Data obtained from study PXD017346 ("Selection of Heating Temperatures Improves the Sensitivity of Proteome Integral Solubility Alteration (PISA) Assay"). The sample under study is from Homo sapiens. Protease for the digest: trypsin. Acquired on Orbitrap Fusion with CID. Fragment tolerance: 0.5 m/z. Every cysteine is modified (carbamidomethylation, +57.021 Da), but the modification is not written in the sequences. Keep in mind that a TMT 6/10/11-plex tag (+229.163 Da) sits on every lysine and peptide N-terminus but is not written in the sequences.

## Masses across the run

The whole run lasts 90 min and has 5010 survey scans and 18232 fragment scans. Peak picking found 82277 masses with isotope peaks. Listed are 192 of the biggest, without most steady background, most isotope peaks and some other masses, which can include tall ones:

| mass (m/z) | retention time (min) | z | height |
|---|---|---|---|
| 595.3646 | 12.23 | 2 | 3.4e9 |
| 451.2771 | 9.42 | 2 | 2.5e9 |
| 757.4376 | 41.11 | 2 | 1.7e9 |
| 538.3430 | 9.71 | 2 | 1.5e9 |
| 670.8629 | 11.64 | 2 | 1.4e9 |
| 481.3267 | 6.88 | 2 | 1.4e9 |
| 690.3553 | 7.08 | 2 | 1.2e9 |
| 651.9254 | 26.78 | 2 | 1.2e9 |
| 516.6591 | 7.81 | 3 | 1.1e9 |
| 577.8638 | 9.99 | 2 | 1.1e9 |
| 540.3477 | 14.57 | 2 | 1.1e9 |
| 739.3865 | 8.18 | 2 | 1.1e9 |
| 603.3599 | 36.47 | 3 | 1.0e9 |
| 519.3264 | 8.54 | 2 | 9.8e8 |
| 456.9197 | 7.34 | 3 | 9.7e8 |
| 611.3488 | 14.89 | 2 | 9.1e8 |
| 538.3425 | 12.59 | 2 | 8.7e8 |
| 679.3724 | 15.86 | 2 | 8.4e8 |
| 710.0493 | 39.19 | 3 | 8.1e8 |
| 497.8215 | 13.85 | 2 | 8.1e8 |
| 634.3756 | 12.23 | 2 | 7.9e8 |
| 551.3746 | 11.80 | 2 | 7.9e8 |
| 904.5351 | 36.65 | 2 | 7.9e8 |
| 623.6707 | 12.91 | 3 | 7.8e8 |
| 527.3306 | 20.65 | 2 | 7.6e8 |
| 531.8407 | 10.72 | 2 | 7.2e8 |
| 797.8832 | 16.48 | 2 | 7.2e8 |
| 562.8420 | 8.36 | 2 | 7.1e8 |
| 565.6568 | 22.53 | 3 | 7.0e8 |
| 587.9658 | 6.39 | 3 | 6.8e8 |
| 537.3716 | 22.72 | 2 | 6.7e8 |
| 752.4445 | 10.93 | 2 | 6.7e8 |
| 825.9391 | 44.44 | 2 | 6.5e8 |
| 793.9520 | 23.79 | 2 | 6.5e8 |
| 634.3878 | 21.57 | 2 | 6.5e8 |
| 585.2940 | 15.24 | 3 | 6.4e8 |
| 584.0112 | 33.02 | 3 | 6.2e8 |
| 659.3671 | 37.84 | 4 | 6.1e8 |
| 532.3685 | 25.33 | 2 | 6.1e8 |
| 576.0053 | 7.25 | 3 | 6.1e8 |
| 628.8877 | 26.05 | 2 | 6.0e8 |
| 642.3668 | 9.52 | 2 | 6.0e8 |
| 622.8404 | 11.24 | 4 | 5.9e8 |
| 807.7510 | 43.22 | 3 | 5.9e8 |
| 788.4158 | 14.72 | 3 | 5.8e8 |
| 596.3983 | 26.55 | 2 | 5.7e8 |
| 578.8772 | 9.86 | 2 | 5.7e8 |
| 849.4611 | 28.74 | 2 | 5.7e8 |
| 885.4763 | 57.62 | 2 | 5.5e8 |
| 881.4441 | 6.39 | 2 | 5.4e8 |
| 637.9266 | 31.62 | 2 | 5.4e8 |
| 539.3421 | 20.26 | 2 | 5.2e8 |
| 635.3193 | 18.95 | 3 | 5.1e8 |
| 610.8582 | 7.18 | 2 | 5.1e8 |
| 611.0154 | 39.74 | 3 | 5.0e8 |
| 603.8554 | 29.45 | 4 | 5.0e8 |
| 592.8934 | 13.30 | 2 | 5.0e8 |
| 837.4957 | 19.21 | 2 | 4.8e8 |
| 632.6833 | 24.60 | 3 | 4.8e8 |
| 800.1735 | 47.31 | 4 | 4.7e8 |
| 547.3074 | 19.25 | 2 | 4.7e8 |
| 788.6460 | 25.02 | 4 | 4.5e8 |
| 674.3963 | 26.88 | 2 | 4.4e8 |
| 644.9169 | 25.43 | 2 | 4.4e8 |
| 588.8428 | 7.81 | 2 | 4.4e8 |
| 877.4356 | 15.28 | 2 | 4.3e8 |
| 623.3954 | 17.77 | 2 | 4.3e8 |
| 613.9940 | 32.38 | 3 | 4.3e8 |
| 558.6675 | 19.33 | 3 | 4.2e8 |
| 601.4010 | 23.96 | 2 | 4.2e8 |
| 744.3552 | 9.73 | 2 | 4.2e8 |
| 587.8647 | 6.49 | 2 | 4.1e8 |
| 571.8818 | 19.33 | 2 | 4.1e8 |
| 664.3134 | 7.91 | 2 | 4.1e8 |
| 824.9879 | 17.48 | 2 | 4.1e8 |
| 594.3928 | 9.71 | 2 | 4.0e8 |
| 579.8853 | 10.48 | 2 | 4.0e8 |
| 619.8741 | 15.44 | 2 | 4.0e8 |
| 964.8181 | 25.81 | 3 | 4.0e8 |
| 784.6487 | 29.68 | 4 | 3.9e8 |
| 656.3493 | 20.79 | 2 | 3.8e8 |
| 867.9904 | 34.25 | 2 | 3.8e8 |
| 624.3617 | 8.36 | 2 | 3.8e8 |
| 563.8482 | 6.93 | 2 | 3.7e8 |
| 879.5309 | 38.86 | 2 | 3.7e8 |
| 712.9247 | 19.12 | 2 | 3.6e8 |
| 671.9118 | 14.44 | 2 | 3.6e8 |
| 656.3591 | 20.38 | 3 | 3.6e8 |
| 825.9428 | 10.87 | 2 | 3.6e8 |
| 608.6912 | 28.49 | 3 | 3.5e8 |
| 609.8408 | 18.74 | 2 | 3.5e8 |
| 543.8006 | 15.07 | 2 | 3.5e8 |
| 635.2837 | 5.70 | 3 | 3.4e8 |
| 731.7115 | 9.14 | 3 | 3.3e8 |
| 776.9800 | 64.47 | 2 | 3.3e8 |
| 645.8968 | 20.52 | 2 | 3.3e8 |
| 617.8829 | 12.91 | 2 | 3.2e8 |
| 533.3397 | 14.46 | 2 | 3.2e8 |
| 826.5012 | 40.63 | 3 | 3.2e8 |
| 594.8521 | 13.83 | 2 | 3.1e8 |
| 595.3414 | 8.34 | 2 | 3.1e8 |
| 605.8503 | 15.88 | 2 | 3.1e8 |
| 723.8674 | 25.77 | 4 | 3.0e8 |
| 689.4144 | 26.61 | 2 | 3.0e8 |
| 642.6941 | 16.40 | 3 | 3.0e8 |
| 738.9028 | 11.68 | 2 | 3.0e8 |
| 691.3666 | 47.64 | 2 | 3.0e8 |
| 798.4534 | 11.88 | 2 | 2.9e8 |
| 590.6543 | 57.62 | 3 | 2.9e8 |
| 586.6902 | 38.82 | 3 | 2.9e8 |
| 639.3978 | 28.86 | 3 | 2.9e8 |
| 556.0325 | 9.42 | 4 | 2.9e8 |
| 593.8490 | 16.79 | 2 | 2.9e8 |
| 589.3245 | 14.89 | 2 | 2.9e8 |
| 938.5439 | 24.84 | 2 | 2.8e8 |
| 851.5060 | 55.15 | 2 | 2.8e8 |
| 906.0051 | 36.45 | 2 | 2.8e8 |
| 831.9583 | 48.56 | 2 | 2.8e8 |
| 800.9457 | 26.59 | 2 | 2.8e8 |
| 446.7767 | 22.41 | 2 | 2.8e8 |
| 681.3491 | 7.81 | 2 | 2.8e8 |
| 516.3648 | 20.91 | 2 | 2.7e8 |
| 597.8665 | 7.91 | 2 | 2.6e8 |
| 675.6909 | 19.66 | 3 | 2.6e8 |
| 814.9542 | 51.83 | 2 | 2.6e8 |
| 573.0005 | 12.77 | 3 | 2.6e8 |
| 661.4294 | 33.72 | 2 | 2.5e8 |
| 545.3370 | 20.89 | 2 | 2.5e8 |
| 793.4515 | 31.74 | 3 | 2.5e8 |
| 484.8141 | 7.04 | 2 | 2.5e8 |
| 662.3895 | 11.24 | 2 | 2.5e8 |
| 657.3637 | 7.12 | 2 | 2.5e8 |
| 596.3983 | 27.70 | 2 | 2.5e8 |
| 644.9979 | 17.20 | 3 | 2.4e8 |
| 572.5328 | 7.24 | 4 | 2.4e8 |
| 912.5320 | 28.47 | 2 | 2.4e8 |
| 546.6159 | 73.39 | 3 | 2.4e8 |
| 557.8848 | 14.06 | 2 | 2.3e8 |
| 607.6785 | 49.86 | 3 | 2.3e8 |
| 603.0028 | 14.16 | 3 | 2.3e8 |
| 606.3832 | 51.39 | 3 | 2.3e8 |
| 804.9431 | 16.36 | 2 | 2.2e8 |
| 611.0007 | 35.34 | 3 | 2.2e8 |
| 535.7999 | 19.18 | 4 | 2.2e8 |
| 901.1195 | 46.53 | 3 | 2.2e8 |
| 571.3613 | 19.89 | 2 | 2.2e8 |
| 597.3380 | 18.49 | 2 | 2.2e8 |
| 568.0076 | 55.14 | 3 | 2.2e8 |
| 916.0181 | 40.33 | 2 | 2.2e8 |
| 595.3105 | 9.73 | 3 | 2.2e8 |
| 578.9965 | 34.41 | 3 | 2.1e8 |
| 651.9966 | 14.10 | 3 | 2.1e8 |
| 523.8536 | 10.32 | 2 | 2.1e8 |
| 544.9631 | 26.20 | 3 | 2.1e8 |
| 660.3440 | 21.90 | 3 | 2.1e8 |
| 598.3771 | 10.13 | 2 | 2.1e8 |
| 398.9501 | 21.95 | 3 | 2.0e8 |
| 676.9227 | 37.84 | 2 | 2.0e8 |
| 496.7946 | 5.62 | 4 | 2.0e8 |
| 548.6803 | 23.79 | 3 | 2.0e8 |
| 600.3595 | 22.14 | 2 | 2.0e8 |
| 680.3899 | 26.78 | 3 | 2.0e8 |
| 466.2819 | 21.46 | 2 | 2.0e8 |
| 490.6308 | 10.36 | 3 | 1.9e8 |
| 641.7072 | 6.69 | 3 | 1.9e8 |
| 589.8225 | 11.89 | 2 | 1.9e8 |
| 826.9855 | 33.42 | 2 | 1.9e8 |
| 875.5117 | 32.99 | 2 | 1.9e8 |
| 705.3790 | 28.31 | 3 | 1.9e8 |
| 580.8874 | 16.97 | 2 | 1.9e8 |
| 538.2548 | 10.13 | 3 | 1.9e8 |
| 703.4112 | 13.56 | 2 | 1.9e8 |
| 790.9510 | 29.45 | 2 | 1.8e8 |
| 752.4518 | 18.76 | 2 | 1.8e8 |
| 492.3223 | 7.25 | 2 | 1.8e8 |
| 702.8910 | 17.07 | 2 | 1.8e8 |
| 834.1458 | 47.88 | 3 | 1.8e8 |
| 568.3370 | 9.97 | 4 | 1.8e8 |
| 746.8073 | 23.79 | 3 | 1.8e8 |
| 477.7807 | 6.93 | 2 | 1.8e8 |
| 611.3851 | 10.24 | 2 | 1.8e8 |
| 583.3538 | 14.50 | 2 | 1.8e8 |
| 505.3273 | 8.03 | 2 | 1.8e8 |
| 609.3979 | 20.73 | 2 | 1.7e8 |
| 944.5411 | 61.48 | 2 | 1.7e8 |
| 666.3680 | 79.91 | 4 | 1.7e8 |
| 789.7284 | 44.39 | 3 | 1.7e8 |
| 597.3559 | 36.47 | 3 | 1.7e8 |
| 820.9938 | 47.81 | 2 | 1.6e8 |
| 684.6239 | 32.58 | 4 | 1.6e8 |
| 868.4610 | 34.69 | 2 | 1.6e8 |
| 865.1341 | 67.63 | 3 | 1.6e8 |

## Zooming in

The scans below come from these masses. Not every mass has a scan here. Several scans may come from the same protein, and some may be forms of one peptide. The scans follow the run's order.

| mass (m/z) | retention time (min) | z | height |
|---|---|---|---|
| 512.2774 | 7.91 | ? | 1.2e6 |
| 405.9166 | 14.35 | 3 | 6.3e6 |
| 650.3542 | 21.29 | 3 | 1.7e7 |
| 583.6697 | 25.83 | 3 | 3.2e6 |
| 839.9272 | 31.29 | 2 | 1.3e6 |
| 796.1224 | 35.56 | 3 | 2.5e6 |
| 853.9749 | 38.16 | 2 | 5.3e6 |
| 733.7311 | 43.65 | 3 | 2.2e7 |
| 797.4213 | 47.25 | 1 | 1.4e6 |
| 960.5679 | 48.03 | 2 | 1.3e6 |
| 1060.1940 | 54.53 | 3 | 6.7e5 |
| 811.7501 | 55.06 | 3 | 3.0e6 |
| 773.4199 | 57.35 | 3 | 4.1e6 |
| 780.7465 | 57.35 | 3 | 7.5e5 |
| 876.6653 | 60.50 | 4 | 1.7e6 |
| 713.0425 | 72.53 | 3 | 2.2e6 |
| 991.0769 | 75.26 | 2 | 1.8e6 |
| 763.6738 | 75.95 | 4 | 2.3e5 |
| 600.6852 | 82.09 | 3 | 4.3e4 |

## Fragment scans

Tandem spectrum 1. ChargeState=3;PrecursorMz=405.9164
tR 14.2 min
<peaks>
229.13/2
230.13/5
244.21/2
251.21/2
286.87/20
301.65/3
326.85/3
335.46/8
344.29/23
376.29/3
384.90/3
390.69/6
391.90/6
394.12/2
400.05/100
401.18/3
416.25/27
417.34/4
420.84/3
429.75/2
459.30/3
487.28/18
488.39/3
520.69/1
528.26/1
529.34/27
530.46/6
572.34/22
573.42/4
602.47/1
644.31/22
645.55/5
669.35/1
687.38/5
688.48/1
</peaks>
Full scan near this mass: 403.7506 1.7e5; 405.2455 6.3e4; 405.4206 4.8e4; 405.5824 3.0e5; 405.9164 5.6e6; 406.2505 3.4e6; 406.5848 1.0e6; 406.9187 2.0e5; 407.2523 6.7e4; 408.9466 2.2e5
Interpretation: ADIDLT(-18.01)K (likely); else ADLDIT(-18.01)K (long shot)
The sequence fits with Ile and with Leu.
From: Small ribosomal subunit protein uS13 (RPS18, P62269) (or a close relative)
Interpreted peaks under the best match: y1 +K at 376.29; y2 +T(-18.01) at 459.30; y2^2 at 230.13; y3 +L at 572.34; y3^2 at 286.87; y4 +D at 687.38; y4^2 at 344.29; b2 +AD at 416.25; b3 +I at 529.34; b4 +D at 644.31; b6^2 +LT(-18.01) at 420.84; precursor-H2O^3 at 400.05; b2 M+1 at 417.34; b3 M+1 at 530.46; y3 M+1 at 573.42; y4 M+1 at 688.48

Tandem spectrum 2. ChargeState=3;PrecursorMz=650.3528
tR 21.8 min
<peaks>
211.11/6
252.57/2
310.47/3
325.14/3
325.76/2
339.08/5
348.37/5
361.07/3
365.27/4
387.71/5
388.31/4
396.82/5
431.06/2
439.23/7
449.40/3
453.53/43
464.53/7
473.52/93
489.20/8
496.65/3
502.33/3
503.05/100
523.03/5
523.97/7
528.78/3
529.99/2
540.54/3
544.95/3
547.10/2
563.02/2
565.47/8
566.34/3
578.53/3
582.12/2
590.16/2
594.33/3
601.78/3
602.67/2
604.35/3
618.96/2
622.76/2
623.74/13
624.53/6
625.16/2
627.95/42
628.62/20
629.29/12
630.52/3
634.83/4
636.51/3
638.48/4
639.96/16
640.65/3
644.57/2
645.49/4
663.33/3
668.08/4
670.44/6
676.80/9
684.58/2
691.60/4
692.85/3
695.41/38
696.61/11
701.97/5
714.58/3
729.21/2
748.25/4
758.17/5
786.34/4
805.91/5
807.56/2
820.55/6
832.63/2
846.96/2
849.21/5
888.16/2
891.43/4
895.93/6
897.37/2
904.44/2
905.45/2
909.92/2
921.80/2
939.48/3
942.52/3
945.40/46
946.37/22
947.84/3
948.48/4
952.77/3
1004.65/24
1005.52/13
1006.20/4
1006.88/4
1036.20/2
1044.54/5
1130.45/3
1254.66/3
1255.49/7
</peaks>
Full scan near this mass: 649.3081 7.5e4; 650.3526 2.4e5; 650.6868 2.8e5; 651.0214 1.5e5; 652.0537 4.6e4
Interpretation: HGGTIPIVPTAEFQD(-18.01)R (toss-up); else HGGTIPIVPT(-18.01)AEFQDR (long shot); else HGGTIPIVPTAE(-18.01)FQDR (long shot)
Same sequence; the site is what is uncertain.
From: Glutamate dehydrogenase 1, mitochondrial (GLUD1, P00367)
Interpreted peaks under the best match: y8 at 945.40; y8^2 at 473.52; y9 +V at 1044.54; y11 +PI at 1254.66; y11^2 at 627.95; b5 at 695.41; b7^2 +PI at 453.53; b8 +V at 1004.65; b8^2 at 503.05; y8 M+1 at 946.37; b8 M+1 at 1005.52

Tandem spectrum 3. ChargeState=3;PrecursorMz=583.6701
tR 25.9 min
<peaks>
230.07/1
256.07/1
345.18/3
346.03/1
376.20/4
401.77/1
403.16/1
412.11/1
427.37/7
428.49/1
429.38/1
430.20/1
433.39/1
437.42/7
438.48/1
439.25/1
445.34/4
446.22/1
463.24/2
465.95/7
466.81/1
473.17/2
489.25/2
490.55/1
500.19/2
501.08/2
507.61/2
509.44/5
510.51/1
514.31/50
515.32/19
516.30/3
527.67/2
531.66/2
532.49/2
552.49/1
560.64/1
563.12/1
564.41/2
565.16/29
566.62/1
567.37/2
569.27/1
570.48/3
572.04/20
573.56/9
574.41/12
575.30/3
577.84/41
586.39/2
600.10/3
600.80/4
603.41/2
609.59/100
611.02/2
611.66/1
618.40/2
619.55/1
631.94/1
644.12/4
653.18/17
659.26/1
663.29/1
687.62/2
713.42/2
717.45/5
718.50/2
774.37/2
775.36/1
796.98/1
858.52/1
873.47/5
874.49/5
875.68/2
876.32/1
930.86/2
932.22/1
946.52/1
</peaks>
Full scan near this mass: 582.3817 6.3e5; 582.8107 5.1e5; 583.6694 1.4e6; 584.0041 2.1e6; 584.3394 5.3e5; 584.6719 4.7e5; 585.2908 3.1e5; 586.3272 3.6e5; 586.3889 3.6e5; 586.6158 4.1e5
Interpretation: GFALVGVGSEAS(-18.01)SK (toss-up); else GFALVGVGSEASS(-18.01)K (long shot)
Same sequence; the site is what is uncertain.
From: Cleavage and polyadenylation specificity factor subunit 6 (CPSF6, Q16630)
Interpreted peaks under the best match: y1 +K at 376.20; b5 at 717.45; b6 +G at 774.37; b7 +V at 873.47; b7^2 at 437.42; b8^2 +G at 465.95; b9^2 +S at 509.44; b10^2 +E at 573.56; b11^2 +A at 609.59; y2-H2O at 445.34; y3-H2O at 514.31; b10-H2O^2 or b10-NH3^2 at 565.16; precursor-H2O^3 at 577.84; y2-H2O M+1 at 446.22; y3-H2O M+1 at 515.32; b5 M+1 at 718.50; b6 M+1 at 775.36

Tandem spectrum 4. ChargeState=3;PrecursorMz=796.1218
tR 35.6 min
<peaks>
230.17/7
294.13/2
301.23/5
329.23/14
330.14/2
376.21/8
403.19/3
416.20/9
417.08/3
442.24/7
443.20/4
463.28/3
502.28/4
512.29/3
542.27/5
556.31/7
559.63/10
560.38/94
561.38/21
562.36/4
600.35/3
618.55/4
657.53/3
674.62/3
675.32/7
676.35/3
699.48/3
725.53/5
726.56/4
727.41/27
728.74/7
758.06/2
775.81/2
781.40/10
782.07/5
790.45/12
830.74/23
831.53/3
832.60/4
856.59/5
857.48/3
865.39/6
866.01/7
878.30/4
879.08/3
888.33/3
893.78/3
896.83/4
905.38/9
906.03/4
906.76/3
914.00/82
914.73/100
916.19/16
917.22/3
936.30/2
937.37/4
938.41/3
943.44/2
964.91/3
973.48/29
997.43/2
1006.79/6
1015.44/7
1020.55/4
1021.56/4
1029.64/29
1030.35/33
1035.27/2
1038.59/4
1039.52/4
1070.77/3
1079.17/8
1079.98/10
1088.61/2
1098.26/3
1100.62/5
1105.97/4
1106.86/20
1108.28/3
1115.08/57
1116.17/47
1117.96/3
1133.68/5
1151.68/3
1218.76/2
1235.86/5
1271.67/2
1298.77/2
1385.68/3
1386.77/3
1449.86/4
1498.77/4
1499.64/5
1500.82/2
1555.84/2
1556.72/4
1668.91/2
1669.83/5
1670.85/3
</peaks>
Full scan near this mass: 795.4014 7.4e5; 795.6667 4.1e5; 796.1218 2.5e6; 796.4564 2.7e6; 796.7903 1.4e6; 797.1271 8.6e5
Interpretation: VINGNPITIFQERDPSK (near certain)
From: Glyceraldehyde-3-phosphate dehydrogenase (GAPDH, P04406)
Interpreted peaks: y1 +K at 376.21; y2 +S at 463.28; y3 +P at 560.38; y4 +D at 675.32; y5^2 +R at 416.20; y7 +QE at 1088.61; y10 +TIF at 1449.86; y10^2 at 725.53; y11^2 +I at 782.07; y12^2 +P at 830.74; y14^2 +GN at 916.19; y15^2 +N at 973.48; y16^2 +I at 1029.64; b1 +V at 329.23; b2 +I at 442.24; b3 +N at 556.31; b5 +GN at 727.41; b8 +PIT at 1038.59; b9 +I at 1151.68; b10 +F at 1298.77; b12 +QE at 1555.84; b13^2 +R at 856.59; b14^2 +D at 914.00; b9-H2O at 1133.68; a1 at 301.23; b14-H2O^2 or b14-NH3^2 at 905.38; precursor-H2O^3 at 790.45; y3 M+1 at 561.38; y4 M+1 at 676.35; b8 M+1 at 1039.52

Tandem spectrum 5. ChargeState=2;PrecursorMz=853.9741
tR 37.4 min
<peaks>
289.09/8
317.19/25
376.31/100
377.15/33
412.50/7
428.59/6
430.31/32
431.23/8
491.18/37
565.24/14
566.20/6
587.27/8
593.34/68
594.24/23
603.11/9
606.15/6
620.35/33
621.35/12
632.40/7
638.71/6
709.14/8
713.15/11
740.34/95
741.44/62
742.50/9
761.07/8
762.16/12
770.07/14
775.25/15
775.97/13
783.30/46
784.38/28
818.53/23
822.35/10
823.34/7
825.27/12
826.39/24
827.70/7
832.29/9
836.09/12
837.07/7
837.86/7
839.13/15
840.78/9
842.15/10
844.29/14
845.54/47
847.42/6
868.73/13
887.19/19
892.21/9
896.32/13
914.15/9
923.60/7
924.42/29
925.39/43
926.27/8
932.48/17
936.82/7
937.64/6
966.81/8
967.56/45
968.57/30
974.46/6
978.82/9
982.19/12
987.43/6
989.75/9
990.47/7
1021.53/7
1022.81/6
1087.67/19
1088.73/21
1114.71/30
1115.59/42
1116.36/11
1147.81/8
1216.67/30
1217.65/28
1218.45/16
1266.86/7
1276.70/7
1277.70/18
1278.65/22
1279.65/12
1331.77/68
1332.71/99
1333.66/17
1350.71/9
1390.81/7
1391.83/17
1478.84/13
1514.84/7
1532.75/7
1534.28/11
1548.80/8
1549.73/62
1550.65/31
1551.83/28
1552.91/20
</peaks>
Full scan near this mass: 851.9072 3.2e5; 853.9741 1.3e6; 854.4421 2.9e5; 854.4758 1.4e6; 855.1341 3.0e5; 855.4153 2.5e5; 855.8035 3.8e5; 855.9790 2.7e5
Interpretation: SLYFLAYEDK (near certain)
From: Lactoylglutathione lyase (GLO1, Q04760)
Interpreted peaks: y1 +K at 376.31; y2 +D at 491.18; y3 +E at 620.35; y4 +Y at 783.30; y6 +LA at 967.56; y7 +F at 1114.71; y8 +Y at 1277.70; y9 +L at 1390.81; b1 +S at 317.19; b2 +L at 430.31; b3 +Y at 593.34; b4 +F at 740.34; b6 +LA at 924.42; b7 +Y at 1087.67; b8 +E at 1216.67; b9 +D at 1331.77; y1 M+1 at 377.15; b2 M+1 at 431.23; b3 M+1 at 594.24; y3 M+1 at 621.35; y4 M+1 at 784.38; y6 M+1 at 968.57; b8 M+1 at 1217.65

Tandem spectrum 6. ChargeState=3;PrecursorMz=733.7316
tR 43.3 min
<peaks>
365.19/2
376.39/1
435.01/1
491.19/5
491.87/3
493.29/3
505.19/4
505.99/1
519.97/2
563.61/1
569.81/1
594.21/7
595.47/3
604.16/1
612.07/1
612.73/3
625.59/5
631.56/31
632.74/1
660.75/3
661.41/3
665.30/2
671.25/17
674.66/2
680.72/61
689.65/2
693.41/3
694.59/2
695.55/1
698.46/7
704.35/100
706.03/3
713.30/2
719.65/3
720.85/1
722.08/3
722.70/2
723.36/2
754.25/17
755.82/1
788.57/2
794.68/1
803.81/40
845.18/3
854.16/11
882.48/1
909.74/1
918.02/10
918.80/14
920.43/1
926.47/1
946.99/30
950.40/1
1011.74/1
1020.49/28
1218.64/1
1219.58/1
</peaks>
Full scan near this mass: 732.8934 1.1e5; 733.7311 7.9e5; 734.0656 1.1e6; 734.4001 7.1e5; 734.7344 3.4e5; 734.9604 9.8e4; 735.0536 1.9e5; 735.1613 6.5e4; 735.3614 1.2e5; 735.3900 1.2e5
Interpretation: VVGFHVLGPNAGEVTQGFAA (near certain)
From: Thioredoxin reductase 1, cytoplasmic (TXNRD1, Q16881)
Interpreted peaks: y5 at 493.29; y6 +T at 594.21; y7 +V at 693.41; b10^2 at 625.59; b12^2 +AG at 689.65; b13^2 +E at 754.25; b14^2 +V at 803.81; b15^2 +T at 854.16; b16^2 +Q at 918.02; b17^2 +G at 946.99; b12-H2O^2 at 680.72; b15-H2O^2 at 845.18; b18^2 or b8-H2O at 1020.49; y7 M+1 at 694.59

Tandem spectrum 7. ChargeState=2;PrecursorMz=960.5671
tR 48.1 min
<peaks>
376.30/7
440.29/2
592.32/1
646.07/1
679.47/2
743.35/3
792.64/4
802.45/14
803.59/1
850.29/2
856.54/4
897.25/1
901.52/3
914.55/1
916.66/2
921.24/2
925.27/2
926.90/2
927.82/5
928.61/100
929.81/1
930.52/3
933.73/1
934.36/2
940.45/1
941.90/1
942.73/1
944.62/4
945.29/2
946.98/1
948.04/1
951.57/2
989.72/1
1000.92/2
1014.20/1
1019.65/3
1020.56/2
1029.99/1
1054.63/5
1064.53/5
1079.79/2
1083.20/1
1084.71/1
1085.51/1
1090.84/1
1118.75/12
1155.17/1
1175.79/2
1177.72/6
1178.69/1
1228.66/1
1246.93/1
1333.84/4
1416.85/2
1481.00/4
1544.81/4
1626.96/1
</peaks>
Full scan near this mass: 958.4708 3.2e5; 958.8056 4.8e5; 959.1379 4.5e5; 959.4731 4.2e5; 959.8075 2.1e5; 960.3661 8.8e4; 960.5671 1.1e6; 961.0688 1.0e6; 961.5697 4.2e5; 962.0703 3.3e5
Interpretation: PLM(+15.99)GVIYVPLTDK (near certain)
From: Protein-L-isoaspartate(D-aspartate) O-methyltransferase (PCMT1, P22061)
Interpreted peaks: y1 +K at 376.30; y5 at 802.45; y6 +V at 901.52; y7 +Y at 1064.53; y8 +I at 1177.72; y10 +GV at 1333.84; y11 +M(+15.99) at 1481.00; b5 at 743.35; b6 +I at 856.54; b7 +Y at 1019.65; b8 +V at 1118.75; b12 at 1544.81; y5 M+1 at 803.59; b7 M+1 at 1020.56; y8 M+1 at 1178.69

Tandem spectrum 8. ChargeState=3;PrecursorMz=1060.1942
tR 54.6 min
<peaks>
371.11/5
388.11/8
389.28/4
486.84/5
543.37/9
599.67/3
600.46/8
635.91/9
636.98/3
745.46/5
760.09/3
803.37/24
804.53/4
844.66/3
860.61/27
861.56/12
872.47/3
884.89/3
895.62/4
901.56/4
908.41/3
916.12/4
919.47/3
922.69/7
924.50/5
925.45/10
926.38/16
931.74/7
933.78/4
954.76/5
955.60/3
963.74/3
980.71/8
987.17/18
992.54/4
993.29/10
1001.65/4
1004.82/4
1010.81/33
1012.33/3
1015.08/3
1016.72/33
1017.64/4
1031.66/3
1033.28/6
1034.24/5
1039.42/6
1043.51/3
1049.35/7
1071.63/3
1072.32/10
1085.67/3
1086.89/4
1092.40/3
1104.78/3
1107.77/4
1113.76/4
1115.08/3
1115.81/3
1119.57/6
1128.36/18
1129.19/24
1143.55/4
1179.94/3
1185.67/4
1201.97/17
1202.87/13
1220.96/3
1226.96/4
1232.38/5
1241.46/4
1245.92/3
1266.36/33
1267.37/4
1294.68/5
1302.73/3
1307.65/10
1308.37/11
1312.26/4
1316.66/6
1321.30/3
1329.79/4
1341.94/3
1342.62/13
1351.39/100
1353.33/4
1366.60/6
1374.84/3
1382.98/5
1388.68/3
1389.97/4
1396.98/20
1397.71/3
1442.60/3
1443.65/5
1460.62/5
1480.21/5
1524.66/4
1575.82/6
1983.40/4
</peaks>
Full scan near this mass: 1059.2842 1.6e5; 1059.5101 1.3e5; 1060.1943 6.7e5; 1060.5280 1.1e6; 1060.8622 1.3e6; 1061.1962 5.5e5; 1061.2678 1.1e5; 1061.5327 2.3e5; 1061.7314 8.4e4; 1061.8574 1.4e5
Interpretation: RPYGVGLLIAGYDDMGPHIFQTCPSAN (near certain)
From: Proteasome subunit alpha type-1 (PSMA1, P25786)
Interpreted peaks: y4 at 388.11; y8 at 924.50; b8 at 1085.67; b8^2 at 543.37; b13^2 at 803.37; b14^2 +D at 860.61; b15^2 +M at 926.38; b18^2 +GPH at 1071.63; b19^2 +I at 1128.36; b20^2 +F at 1201.97; y4-NH3 at 371.11; b22-NH3^2 or b22-H2O^2 at 1307.65

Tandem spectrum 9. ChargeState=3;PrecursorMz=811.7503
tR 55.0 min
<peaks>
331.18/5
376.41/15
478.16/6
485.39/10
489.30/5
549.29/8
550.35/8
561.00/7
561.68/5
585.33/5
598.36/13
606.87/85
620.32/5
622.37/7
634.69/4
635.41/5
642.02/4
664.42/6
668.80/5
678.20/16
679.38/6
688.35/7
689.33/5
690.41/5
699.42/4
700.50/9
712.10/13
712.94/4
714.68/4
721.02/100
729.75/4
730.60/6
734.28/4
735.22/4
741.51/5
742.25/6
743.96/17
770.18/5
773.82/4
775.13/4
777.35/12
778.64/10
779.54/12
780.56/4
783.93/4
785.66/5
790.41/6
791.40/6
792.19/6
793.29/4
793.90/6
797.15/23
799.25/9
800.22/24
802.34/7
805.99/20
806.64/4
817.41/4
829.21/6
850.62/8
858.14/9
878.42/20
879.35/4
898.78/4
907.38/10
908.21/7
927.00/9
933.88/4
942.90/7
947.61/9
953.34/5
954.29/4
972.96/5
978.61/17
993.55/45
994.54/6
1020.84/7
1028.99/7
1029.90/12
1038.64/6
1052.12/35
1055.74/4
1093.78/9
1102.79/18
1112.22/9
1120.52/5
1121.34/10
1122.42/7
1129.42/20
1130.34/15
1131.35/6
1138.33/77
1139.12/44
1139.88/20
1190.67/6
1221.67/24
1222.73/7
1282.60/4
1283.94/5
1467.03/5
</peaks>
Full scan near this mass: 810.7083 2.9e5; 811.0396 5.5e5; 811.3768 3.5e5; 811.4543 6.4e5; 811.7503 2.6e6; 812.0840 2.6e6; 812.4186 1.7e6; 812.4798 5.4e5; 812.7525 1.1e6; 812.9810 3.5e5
Interpretation: TFAEVTDLDNEVNNMLK plus a sodium ion in place of a proton (+21.982 Da), site not determined (very likely)
From: Laminin subunit gamma-1 (LAMC1, P11047)
Interpreted peaks: y1 +K at 376.41; y2 +L at 489.30; y3 +M at 620.32; y6 +VNN at 947.61; y8^2 +NE(+21.98) at 606.87; y9^2 +D at 664.42; y10^2 +L at 721.02; y11^2 +D at 778.64; y15^2 at 978.61; y16^2 +F at 1052.12; b1 +T at 331.18; b2 +F at 478.16; b3 +A at 549.29; b4 +E at 678.20; b5 +V at 777.35; b7 +TD at 993.55; b9 +LD at 1221.67; b11^2 +NE(+21.98) at 743.96; b13^2 +VN at 850.62; b14^2 +N at 907.38; b15^2 +M at 972.96; b16^2 +L at 1029.90; y10-H2O^2 at 712.10; b6 or y13^2 at 878.42; precursor-H2O^3 at 805.99; b4 M+1 at 679.38; b7 M+1 at 994.54; b9 M+1 at 1222.73

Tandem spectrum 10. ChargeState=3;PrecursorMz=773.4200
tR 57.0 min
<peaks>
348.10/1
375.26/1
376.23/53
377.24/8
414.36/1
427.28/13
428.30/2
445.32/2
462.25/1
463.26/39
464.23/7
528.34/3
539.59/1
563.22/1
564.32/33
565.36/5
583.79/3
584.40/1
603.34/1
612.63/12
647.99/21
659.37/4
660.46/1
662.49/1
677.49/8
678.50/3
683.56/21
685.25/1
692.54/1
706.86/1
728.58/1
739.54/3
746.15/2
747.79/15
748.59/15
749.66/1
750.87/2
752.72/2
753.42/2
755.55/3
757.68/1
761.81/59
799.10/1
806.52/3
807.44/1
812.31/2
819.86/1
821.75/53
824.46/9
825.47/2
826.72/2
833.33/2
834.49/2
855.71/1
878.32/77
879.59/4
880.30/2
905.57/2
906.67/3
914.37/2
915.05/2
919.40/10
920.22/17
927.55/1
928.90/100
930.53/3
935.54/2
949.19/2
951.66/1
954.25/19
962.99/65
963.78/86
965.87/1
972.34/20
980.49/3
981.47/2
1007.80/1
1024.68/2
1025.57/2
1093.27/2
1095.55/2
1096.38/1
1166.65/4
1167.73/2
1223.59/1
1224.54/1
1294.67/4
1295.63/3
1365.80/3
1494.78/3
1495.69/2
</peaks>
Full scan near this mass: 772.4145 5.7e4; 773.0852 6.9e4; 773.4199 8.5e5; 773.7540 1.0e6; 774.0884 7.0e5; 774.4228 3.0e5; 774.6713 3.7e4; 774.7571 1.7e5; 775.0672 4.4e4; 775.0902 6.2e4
Interpretation: AIGNTFFDAGAAEFLTSK (near certain)
From: Pyridine nucleotide-disulfide oxidoreductase domain-containing protein 1 (PYROXD1, Q8WU10)
Interpreted peaks: y1 +K at 376.23; y2 +S at 463.26; y3 +T at 564.32; y4 +L at 677.49; y5 +F at 824.46; y7 +AE at 1024.68; b6 at 833.33; b7 +F at 980.49; b9 +DA at 1166.65; b9^2 at 583.79; b11 +GA at 1294.67; b11^2 at 647.99; b12 +A at 1365.80; b12^2 at 683.56; b13 +E at 1494.78; b13^2 at 747.79; b14^2 +F at 821.75; b15^2 +L at 878.32; b16^2 +T at 928.90; b17^2 +S at 972.34; y4-H2O at 659.37; y5-H2O at 806.52; b16-H2O^2 at 919.40; b17-H2O^2 at 962.99; y10^2 or b10^2 at 612.63; y1 M+1 at 377.24; y2 M+1 at 464.23; y3 M+1 at 565.36; y4-H2O M+1 at 660.46; y4 M+1 at 678.50; y5-H2O M+1 at 807.44; y5 M+1 at 825.47; y7 M+1 at 1025.57; b9 M+1 at 1167.73; b11 M+1 at 1295.63; b13 M+1 at 1495.69

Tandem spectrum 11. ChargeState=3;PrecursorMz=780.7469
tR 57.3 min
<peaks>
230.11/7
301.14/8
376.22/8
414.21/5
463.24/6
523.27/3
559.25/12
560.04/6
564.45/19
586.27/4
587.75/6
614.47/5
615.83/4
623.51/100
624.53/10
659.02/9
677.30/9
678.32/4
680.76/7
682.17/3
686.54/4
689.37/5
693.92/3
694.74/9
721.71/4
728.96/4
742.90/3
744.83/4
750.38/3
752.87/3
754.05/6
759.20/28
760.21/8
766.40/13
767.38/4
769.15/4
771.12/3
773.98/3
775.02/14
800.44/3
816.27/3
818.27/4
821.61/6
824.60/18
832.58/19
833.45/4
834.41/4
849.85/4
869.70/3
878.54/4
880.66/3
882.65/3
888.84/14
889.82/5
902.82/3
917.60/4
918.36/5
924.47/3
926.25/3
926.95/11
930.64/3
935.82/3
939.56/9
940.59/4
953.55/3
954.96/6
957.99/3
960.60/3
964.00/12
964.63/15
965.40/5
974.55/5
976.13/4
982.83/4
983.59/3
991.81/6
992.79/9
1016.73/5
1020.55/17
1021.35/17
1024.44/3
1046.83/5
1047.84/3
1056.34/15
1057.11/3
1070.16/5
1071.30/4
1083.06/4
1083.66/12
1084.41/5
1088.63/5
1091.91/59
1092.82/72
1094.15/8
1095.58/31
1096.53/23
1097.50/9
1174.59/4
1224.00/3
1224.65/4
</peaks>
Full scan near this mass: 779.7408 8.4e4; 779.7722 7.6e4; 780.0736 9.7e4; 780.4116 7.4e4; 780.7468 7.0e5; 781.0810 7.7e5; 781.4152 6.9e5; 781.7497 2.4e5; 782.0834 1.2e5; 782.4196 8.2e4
Interpretation: not identified

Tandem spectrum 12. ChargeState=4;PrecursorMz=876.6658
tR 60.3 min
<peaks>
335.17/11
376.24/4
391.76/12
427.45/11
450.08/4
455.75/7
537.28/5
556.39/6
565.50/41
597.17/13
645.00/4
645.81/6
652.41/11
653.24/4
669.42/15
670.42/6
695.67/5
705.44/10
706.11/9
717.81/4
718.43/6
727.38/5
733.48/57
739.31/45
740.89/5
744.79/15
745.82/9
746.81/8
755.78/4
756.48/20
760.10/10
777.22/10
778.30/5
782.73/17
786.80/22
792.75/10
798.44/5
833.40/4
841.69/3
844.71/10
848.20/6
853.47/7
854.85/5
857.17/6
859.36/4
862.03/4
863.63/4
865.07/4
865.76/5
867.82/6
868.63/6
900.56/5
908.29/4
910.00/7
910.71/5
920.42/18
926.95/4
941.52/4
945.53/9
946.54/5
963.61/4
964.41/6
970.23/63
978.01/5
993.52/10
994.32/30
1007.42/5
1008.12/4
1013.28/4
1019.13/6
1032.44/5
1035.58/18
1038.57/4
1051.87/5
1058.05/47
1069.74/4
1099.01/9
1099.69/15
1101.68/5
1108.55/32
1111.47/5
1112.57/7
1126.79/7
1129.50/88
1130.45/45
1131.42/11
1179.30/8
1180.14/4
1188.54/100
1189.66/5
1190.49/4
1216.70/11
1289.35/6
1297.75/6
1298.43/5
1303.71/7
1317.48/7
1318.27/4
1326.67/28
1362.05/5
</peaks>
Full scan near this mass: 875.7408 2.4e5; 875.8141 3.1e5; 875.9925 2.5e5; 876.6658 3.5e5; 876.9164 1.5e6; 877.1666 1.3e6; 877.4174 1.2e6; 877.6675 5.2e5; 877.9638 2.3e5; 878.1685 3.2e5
Interpretation: GVGLLIAGYDDMGPHIFQTCPSANYFDCR (near certain)
From: Proteasome subunit alpha type-1 (PSMA1, P25786)
Interpreted peaks: y2 +CR at 335.17; y3 +D at 450.08; y4 +F at 597.17; y7 +ANY at 945.53; y8 +S at 1032.44; y9 +P at 1129.50; y9^2 at 565.50; y17^2 at 1035.58; y21^2 at 1297.75; b4 at 556.39; b5 +L at 669.42; b6 +I at 782.73; b6^2 at 391.76; b7 +A at 853.47; b7^2 at 427.45; b8 +G at 910.71; b11 +YDD at 1303.71; b15^2 at 863.63; b16^2 +I at 920.42; b17^2 +F at 993.52; b18^2 +Q at 1058.05; b19^2 +T at 1108.55; y9-H2O at 1111.47; b19-H2O^2 at 1099.01; b20-H2O^2 at 1179.30; b11^2 or b5-NH3 at 652.41; y12^2 or y5 at 760.10; b10 or b20^2 at 1188.54; b5 M+1 at 670.42; y7 M+1 at 946.54; y9 M+1 at 1130.45

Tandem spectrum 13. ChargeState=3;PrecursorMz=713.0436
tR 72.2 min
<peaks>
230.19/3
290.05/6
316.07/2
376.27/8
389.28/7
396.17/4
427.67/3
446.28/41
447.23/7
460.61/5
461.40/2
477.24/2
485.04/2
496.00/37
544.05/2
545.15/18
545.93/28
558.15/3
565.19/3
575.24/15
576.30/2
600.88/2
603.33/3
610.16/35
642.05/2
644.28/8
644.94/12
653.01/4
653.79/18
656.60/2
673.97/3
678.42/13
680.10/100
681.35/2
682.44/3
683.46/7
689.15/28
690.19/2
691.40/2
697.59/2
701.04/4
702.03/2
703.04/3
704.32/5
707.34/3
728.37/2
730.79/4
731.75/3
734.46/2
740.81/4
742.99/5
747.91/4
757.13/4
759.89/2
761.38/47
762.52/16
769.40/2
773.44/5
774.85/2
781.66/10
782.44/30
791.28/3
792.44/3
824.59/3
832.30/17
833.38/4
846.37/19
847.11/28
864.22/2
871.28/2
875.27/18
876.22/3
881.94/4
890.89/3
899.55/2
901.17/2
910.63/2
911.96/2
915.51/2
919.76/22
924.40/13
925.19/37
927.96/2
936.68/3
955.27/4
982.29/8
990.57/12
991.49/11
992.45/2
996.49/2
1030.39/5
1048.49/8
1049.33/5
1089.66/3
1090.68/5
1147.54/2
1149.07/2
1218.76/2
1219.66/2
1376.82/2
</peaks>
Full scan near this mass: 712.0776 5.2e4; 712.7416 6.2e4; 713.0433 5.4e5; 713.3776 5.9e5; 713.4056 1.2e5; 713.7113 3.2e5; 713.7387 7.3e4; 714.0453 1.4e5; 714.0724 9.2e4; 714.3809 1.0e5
Interpretation: TAYILQAVESAWEGVDR (near certain)
From: Activating signal cointegrator 1 complex subunit 2 (ASCC2, Q9H1I8)
Interpreted peaks: y3 +VDR at 389.28; y4 +G at 446.28; y5 +E at 575.24; y6 +W at 761.38; y7 +A at 832.30; y9 +ES at 1048.49; y10 +V at 1147.54; y12^2 +QA at 673.97; b4 at 678.42; b7 +LQA at 990.57; b7^2 at 496.00; b8 +V at 1089.66; b8^2 at 545.15; b9 +E at 1218.76; b10^2 +S at 653.79; b11 +A at 1376.82; b11^2 at 689.15; b13^2 +WE at 846.37; b14^2 +G at 875.27; b15^2 +V at 924.40; b10-H2O^2 at 644.28; b11-H2O^2 at 680.10; b9^2 or y11^2 at 610.16; y4 M+1 at 447.23; y5 M+1 at 576.30; y6 M+1 at 762.52; y7 M+1 at 833.38; y9 M+1 at 1049.33

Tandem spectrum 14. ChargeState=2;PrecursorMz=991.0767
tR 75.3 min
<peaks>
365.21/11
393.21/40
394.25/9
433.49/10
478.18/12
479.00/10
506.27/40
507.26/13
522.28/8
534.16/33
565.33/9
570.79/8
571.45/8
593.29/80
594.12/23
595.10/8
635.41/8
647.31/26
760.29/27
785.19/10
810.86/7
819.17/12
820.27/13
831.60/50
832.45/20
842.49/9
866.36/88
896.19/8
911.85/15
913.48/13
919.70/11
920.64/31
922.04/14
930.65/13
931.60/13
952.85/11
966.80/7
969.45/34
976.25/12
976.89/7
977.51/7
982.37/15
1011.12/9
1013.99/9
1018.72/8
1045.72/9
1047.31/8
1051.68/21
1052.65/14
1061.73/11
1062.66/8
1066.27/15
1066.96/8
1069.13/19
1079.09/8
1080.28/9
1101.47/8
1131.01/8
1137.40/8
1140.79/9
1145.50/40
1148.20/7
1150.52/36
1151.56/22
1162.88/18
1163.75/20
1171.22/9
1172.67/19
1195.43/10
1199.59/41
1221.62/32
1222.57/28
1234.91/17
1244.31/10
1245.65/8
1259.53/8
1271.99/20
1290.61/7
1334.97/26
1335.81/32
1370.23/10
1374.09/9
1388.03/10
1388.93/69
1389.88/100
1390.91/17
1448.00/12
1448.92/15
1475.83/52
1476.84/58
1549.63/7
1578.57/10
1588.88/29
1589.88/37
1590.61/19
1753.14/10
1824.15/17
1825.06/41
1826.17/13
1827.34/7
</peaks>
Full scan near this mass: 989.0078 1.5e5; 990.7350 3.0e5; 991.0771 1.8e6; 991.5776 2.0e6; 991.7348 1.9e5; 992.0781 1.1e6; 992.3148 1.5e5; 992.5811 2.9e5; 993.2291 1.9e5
Interpretation: YISPETMVALLTGK (near certain)
From: M-phase inducer phosphatase 2 (CDC25B, P30305)
Interpreted peaks: y2 +GK at 433.49; y3 +T at 534.16; y4 +L at 647.31; y5 +L at 760.29; y6 +A at 831.60; y7 +V at 930.65; y8 +M at 1061.73; y9 +T at 1162.88; y11 +PE at 1388.93; y12 +S at 1475.83; y13 +I at 1588.88; b1 +Y at 393.21; b2 +I at 506.27; b3 +S at 593.29; b5 +PE at 819.17; b6 +T at 920.64; b7 +M at 1051.68; b8 +V at 1150.52; b9 +A at 1221.62; y7-NH3 at 913.48; a1 at 365.21; a2 at 478.18; a3 at 565.33; precursor-H2O^2 at 982.37; b1 M+1 at 394.25; b2 M+1 at 507.26; b3 M+1 at 594.12; y6 M+1 at 832.45; b7 M+1 at 1052.65; y8 M+1 at 1062.66; b8 M+1 at 1151.56; b9 M+1 at 1222.57; y12 M+1 at 1476.84

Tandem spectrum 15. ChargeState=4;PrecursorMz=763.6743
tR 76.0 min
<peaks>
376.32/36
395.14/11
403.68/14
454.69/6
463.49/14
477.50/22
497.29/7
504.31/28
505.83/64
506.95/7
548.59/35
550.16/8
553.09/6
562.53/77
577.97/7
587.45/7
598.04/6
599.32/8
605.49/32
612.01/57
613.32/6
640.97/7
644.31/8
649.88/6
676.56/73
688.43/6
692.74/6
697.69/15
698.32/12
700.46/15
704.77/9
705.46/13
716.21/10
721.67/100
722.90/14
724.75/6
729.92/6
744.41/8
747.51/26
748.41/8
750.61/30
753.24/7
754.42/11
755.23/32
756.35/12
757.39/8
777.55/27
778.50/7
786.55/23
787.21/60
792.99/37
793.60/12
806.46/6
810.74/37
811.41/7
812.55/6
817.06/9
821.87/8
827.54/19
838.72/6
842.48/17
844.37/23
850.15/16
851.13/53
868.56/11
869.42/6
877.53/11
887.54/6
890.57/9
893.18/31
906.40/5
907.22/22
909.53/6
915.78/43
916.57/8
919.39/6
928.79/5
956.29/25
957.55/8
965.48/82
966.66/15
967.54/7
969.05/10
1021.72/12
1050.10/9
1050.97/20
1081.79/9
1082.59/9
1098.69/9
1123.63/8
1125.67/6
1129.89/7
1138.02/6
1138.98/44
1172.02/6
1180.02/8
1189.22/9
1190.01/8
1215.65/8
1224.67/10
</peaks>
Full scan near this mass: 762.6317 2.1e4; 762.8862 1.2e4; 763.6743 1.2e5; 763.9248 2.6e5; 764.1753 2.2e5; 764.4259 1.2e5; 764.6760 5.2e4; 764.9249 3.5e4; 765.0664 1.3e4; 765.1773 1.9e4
Interpretation: VIHDNFGIVEGLM(+15.99)T(-18.01)TVHAITATQK (toss-up); else VIHDNFGIVE(-18.01)GLM(+15.99)TTVHAITATQK (long shot); else VIHDNFGIVEGLM(+15.99)TT(-18.01)VHAITATQK (long shot)
Same sequence; the site is what is uncertain.
From: Glyceraldehyde-3-phosphate dehydrogenase (GAPDH, P04406), if the peptide is right
Interpreted peaks under the best match: y1 +K at 376.32; y2 +Q at 504.31; y3 +T at 605.49; y4 +A at 676.56; y5 +T at 777.55; y6 +I at 890.57; y8 +HA at 1098.69; y14^2 at 850.15; b8 at 1125.67; b14^2 at 877.53; b18^2 at 1081.79; b18^3 at 721.67; b20^3 +IT at 792.99; b23^3 +ATQ at 893.18; y3-H2O at 587.45; b14-H2O^2 at 868.56; y5 M+1 at 778.50

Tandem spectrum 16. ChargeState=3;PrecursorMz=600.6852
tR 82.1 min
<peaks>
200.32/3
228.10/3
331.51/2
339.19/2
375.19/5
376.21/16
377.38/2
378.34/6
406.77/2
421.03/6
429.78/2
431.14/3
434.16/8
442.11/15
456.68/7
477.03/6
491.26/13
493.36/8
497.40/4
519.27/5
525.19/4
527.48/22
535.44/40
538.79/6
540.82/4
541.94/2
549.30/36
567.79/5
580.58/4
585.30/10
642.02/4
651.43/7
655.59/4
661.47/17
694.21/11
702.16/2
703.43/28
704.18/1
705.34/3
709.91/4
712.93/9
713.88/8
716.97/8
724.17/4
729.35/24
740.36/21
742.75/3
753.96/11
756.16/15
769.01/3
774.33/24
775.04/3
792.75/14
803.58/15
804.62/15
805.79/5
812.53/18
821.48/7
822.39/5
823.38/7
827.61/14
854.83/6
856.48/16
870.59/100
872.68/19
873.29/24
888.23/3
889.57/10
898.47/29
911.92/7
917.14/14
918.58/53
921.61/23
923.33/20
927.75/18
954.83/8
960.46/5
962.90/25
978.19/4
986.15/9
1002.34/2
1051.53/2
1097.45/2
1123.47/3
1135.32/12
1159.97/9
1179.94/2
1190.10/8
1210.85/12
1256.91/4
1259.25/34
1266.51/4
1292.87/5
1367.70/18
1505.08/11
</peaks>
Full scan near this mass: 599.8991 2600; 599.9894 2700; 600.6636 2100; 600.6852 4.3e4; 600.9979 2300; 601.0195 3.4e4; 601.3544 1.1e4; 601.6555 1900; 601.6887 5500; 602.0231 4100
Interpretation: not identified

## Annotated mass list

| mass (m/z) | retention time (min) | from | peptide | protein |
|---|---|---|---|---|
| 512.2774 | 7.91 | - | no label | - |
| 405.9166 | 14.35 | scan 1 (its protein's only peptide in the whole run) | ADIDLT(-18.01)K (I or L uncertain) | RPS18 (or a close relative) (rests on one peptide) |
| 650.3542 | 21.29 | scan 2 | HGGTIPIVPTAEFQD(-18.01)R (site uncertain) | GLUD1 |
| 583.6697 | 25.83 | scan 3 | GFALVGVGSEAS(-18.01)SK (site uncertain) | CPSF6 |
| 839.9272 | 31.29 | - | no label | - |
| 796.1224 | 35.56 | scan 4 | VINGNPITIFQERDPSK | GAPDH |
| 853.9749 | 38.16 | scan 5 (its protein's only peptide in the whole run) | SLYFLAYEDK | GLO1 (rests on one peptide) |
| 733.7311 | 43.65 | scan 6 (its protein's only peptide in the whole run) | VVGFHVLGPNAGEVTQGFAA | TXNRD1 (rests on one peptide) |
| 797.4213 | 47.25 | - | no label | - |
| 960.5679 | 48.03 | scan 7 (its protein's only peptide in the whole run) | PLM(+15.99)GVIYVPLTDK | PCMT1 (rests on one peptide) |
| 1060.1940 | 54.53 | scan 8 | RPYGVGLLIAGYDDMGPHIFQTCPSAN | PSMA1 |
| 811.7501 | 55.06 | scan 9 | TFAEVTDLDNEVNNMLK and a sodium ion in place of a proton (+21.982 Da), position not fixed by the fragments | LAMC1 |
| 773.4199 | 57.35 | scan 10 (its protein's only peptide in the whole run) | AIGNTFFDAGAAEFLTSK | PYROXD1 (rests on one peptide) |
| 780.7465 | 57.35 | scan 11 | no label | - |
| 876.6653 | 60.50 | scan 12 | GVGLLIAGYDDMGPHIFQTCPSANYFDCR | PSMA1 |
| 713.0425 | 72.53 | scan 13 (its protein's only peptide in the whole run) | TAYILQAVESAWEGVDR | ASCC2 (rests on one peptide) |
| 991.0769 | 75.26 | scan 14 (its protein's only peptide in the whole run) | YISPETMVALLTGK | CDC25B (rests on one peptide) |
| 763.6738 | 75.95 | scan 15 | VIHDNFGIVEGLM(+15.99)T(-18.01)TVHAITATQK (only a guess) | GAPDH, if the peptide is right |
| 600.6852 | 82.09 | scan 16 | no label | - |

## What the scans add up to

- Scans 8 and 12: 2 peptides of Proteasome subunit alpha type-1 (PSMA1, P25786). These scans cover residues 126-157 of its 263 residues.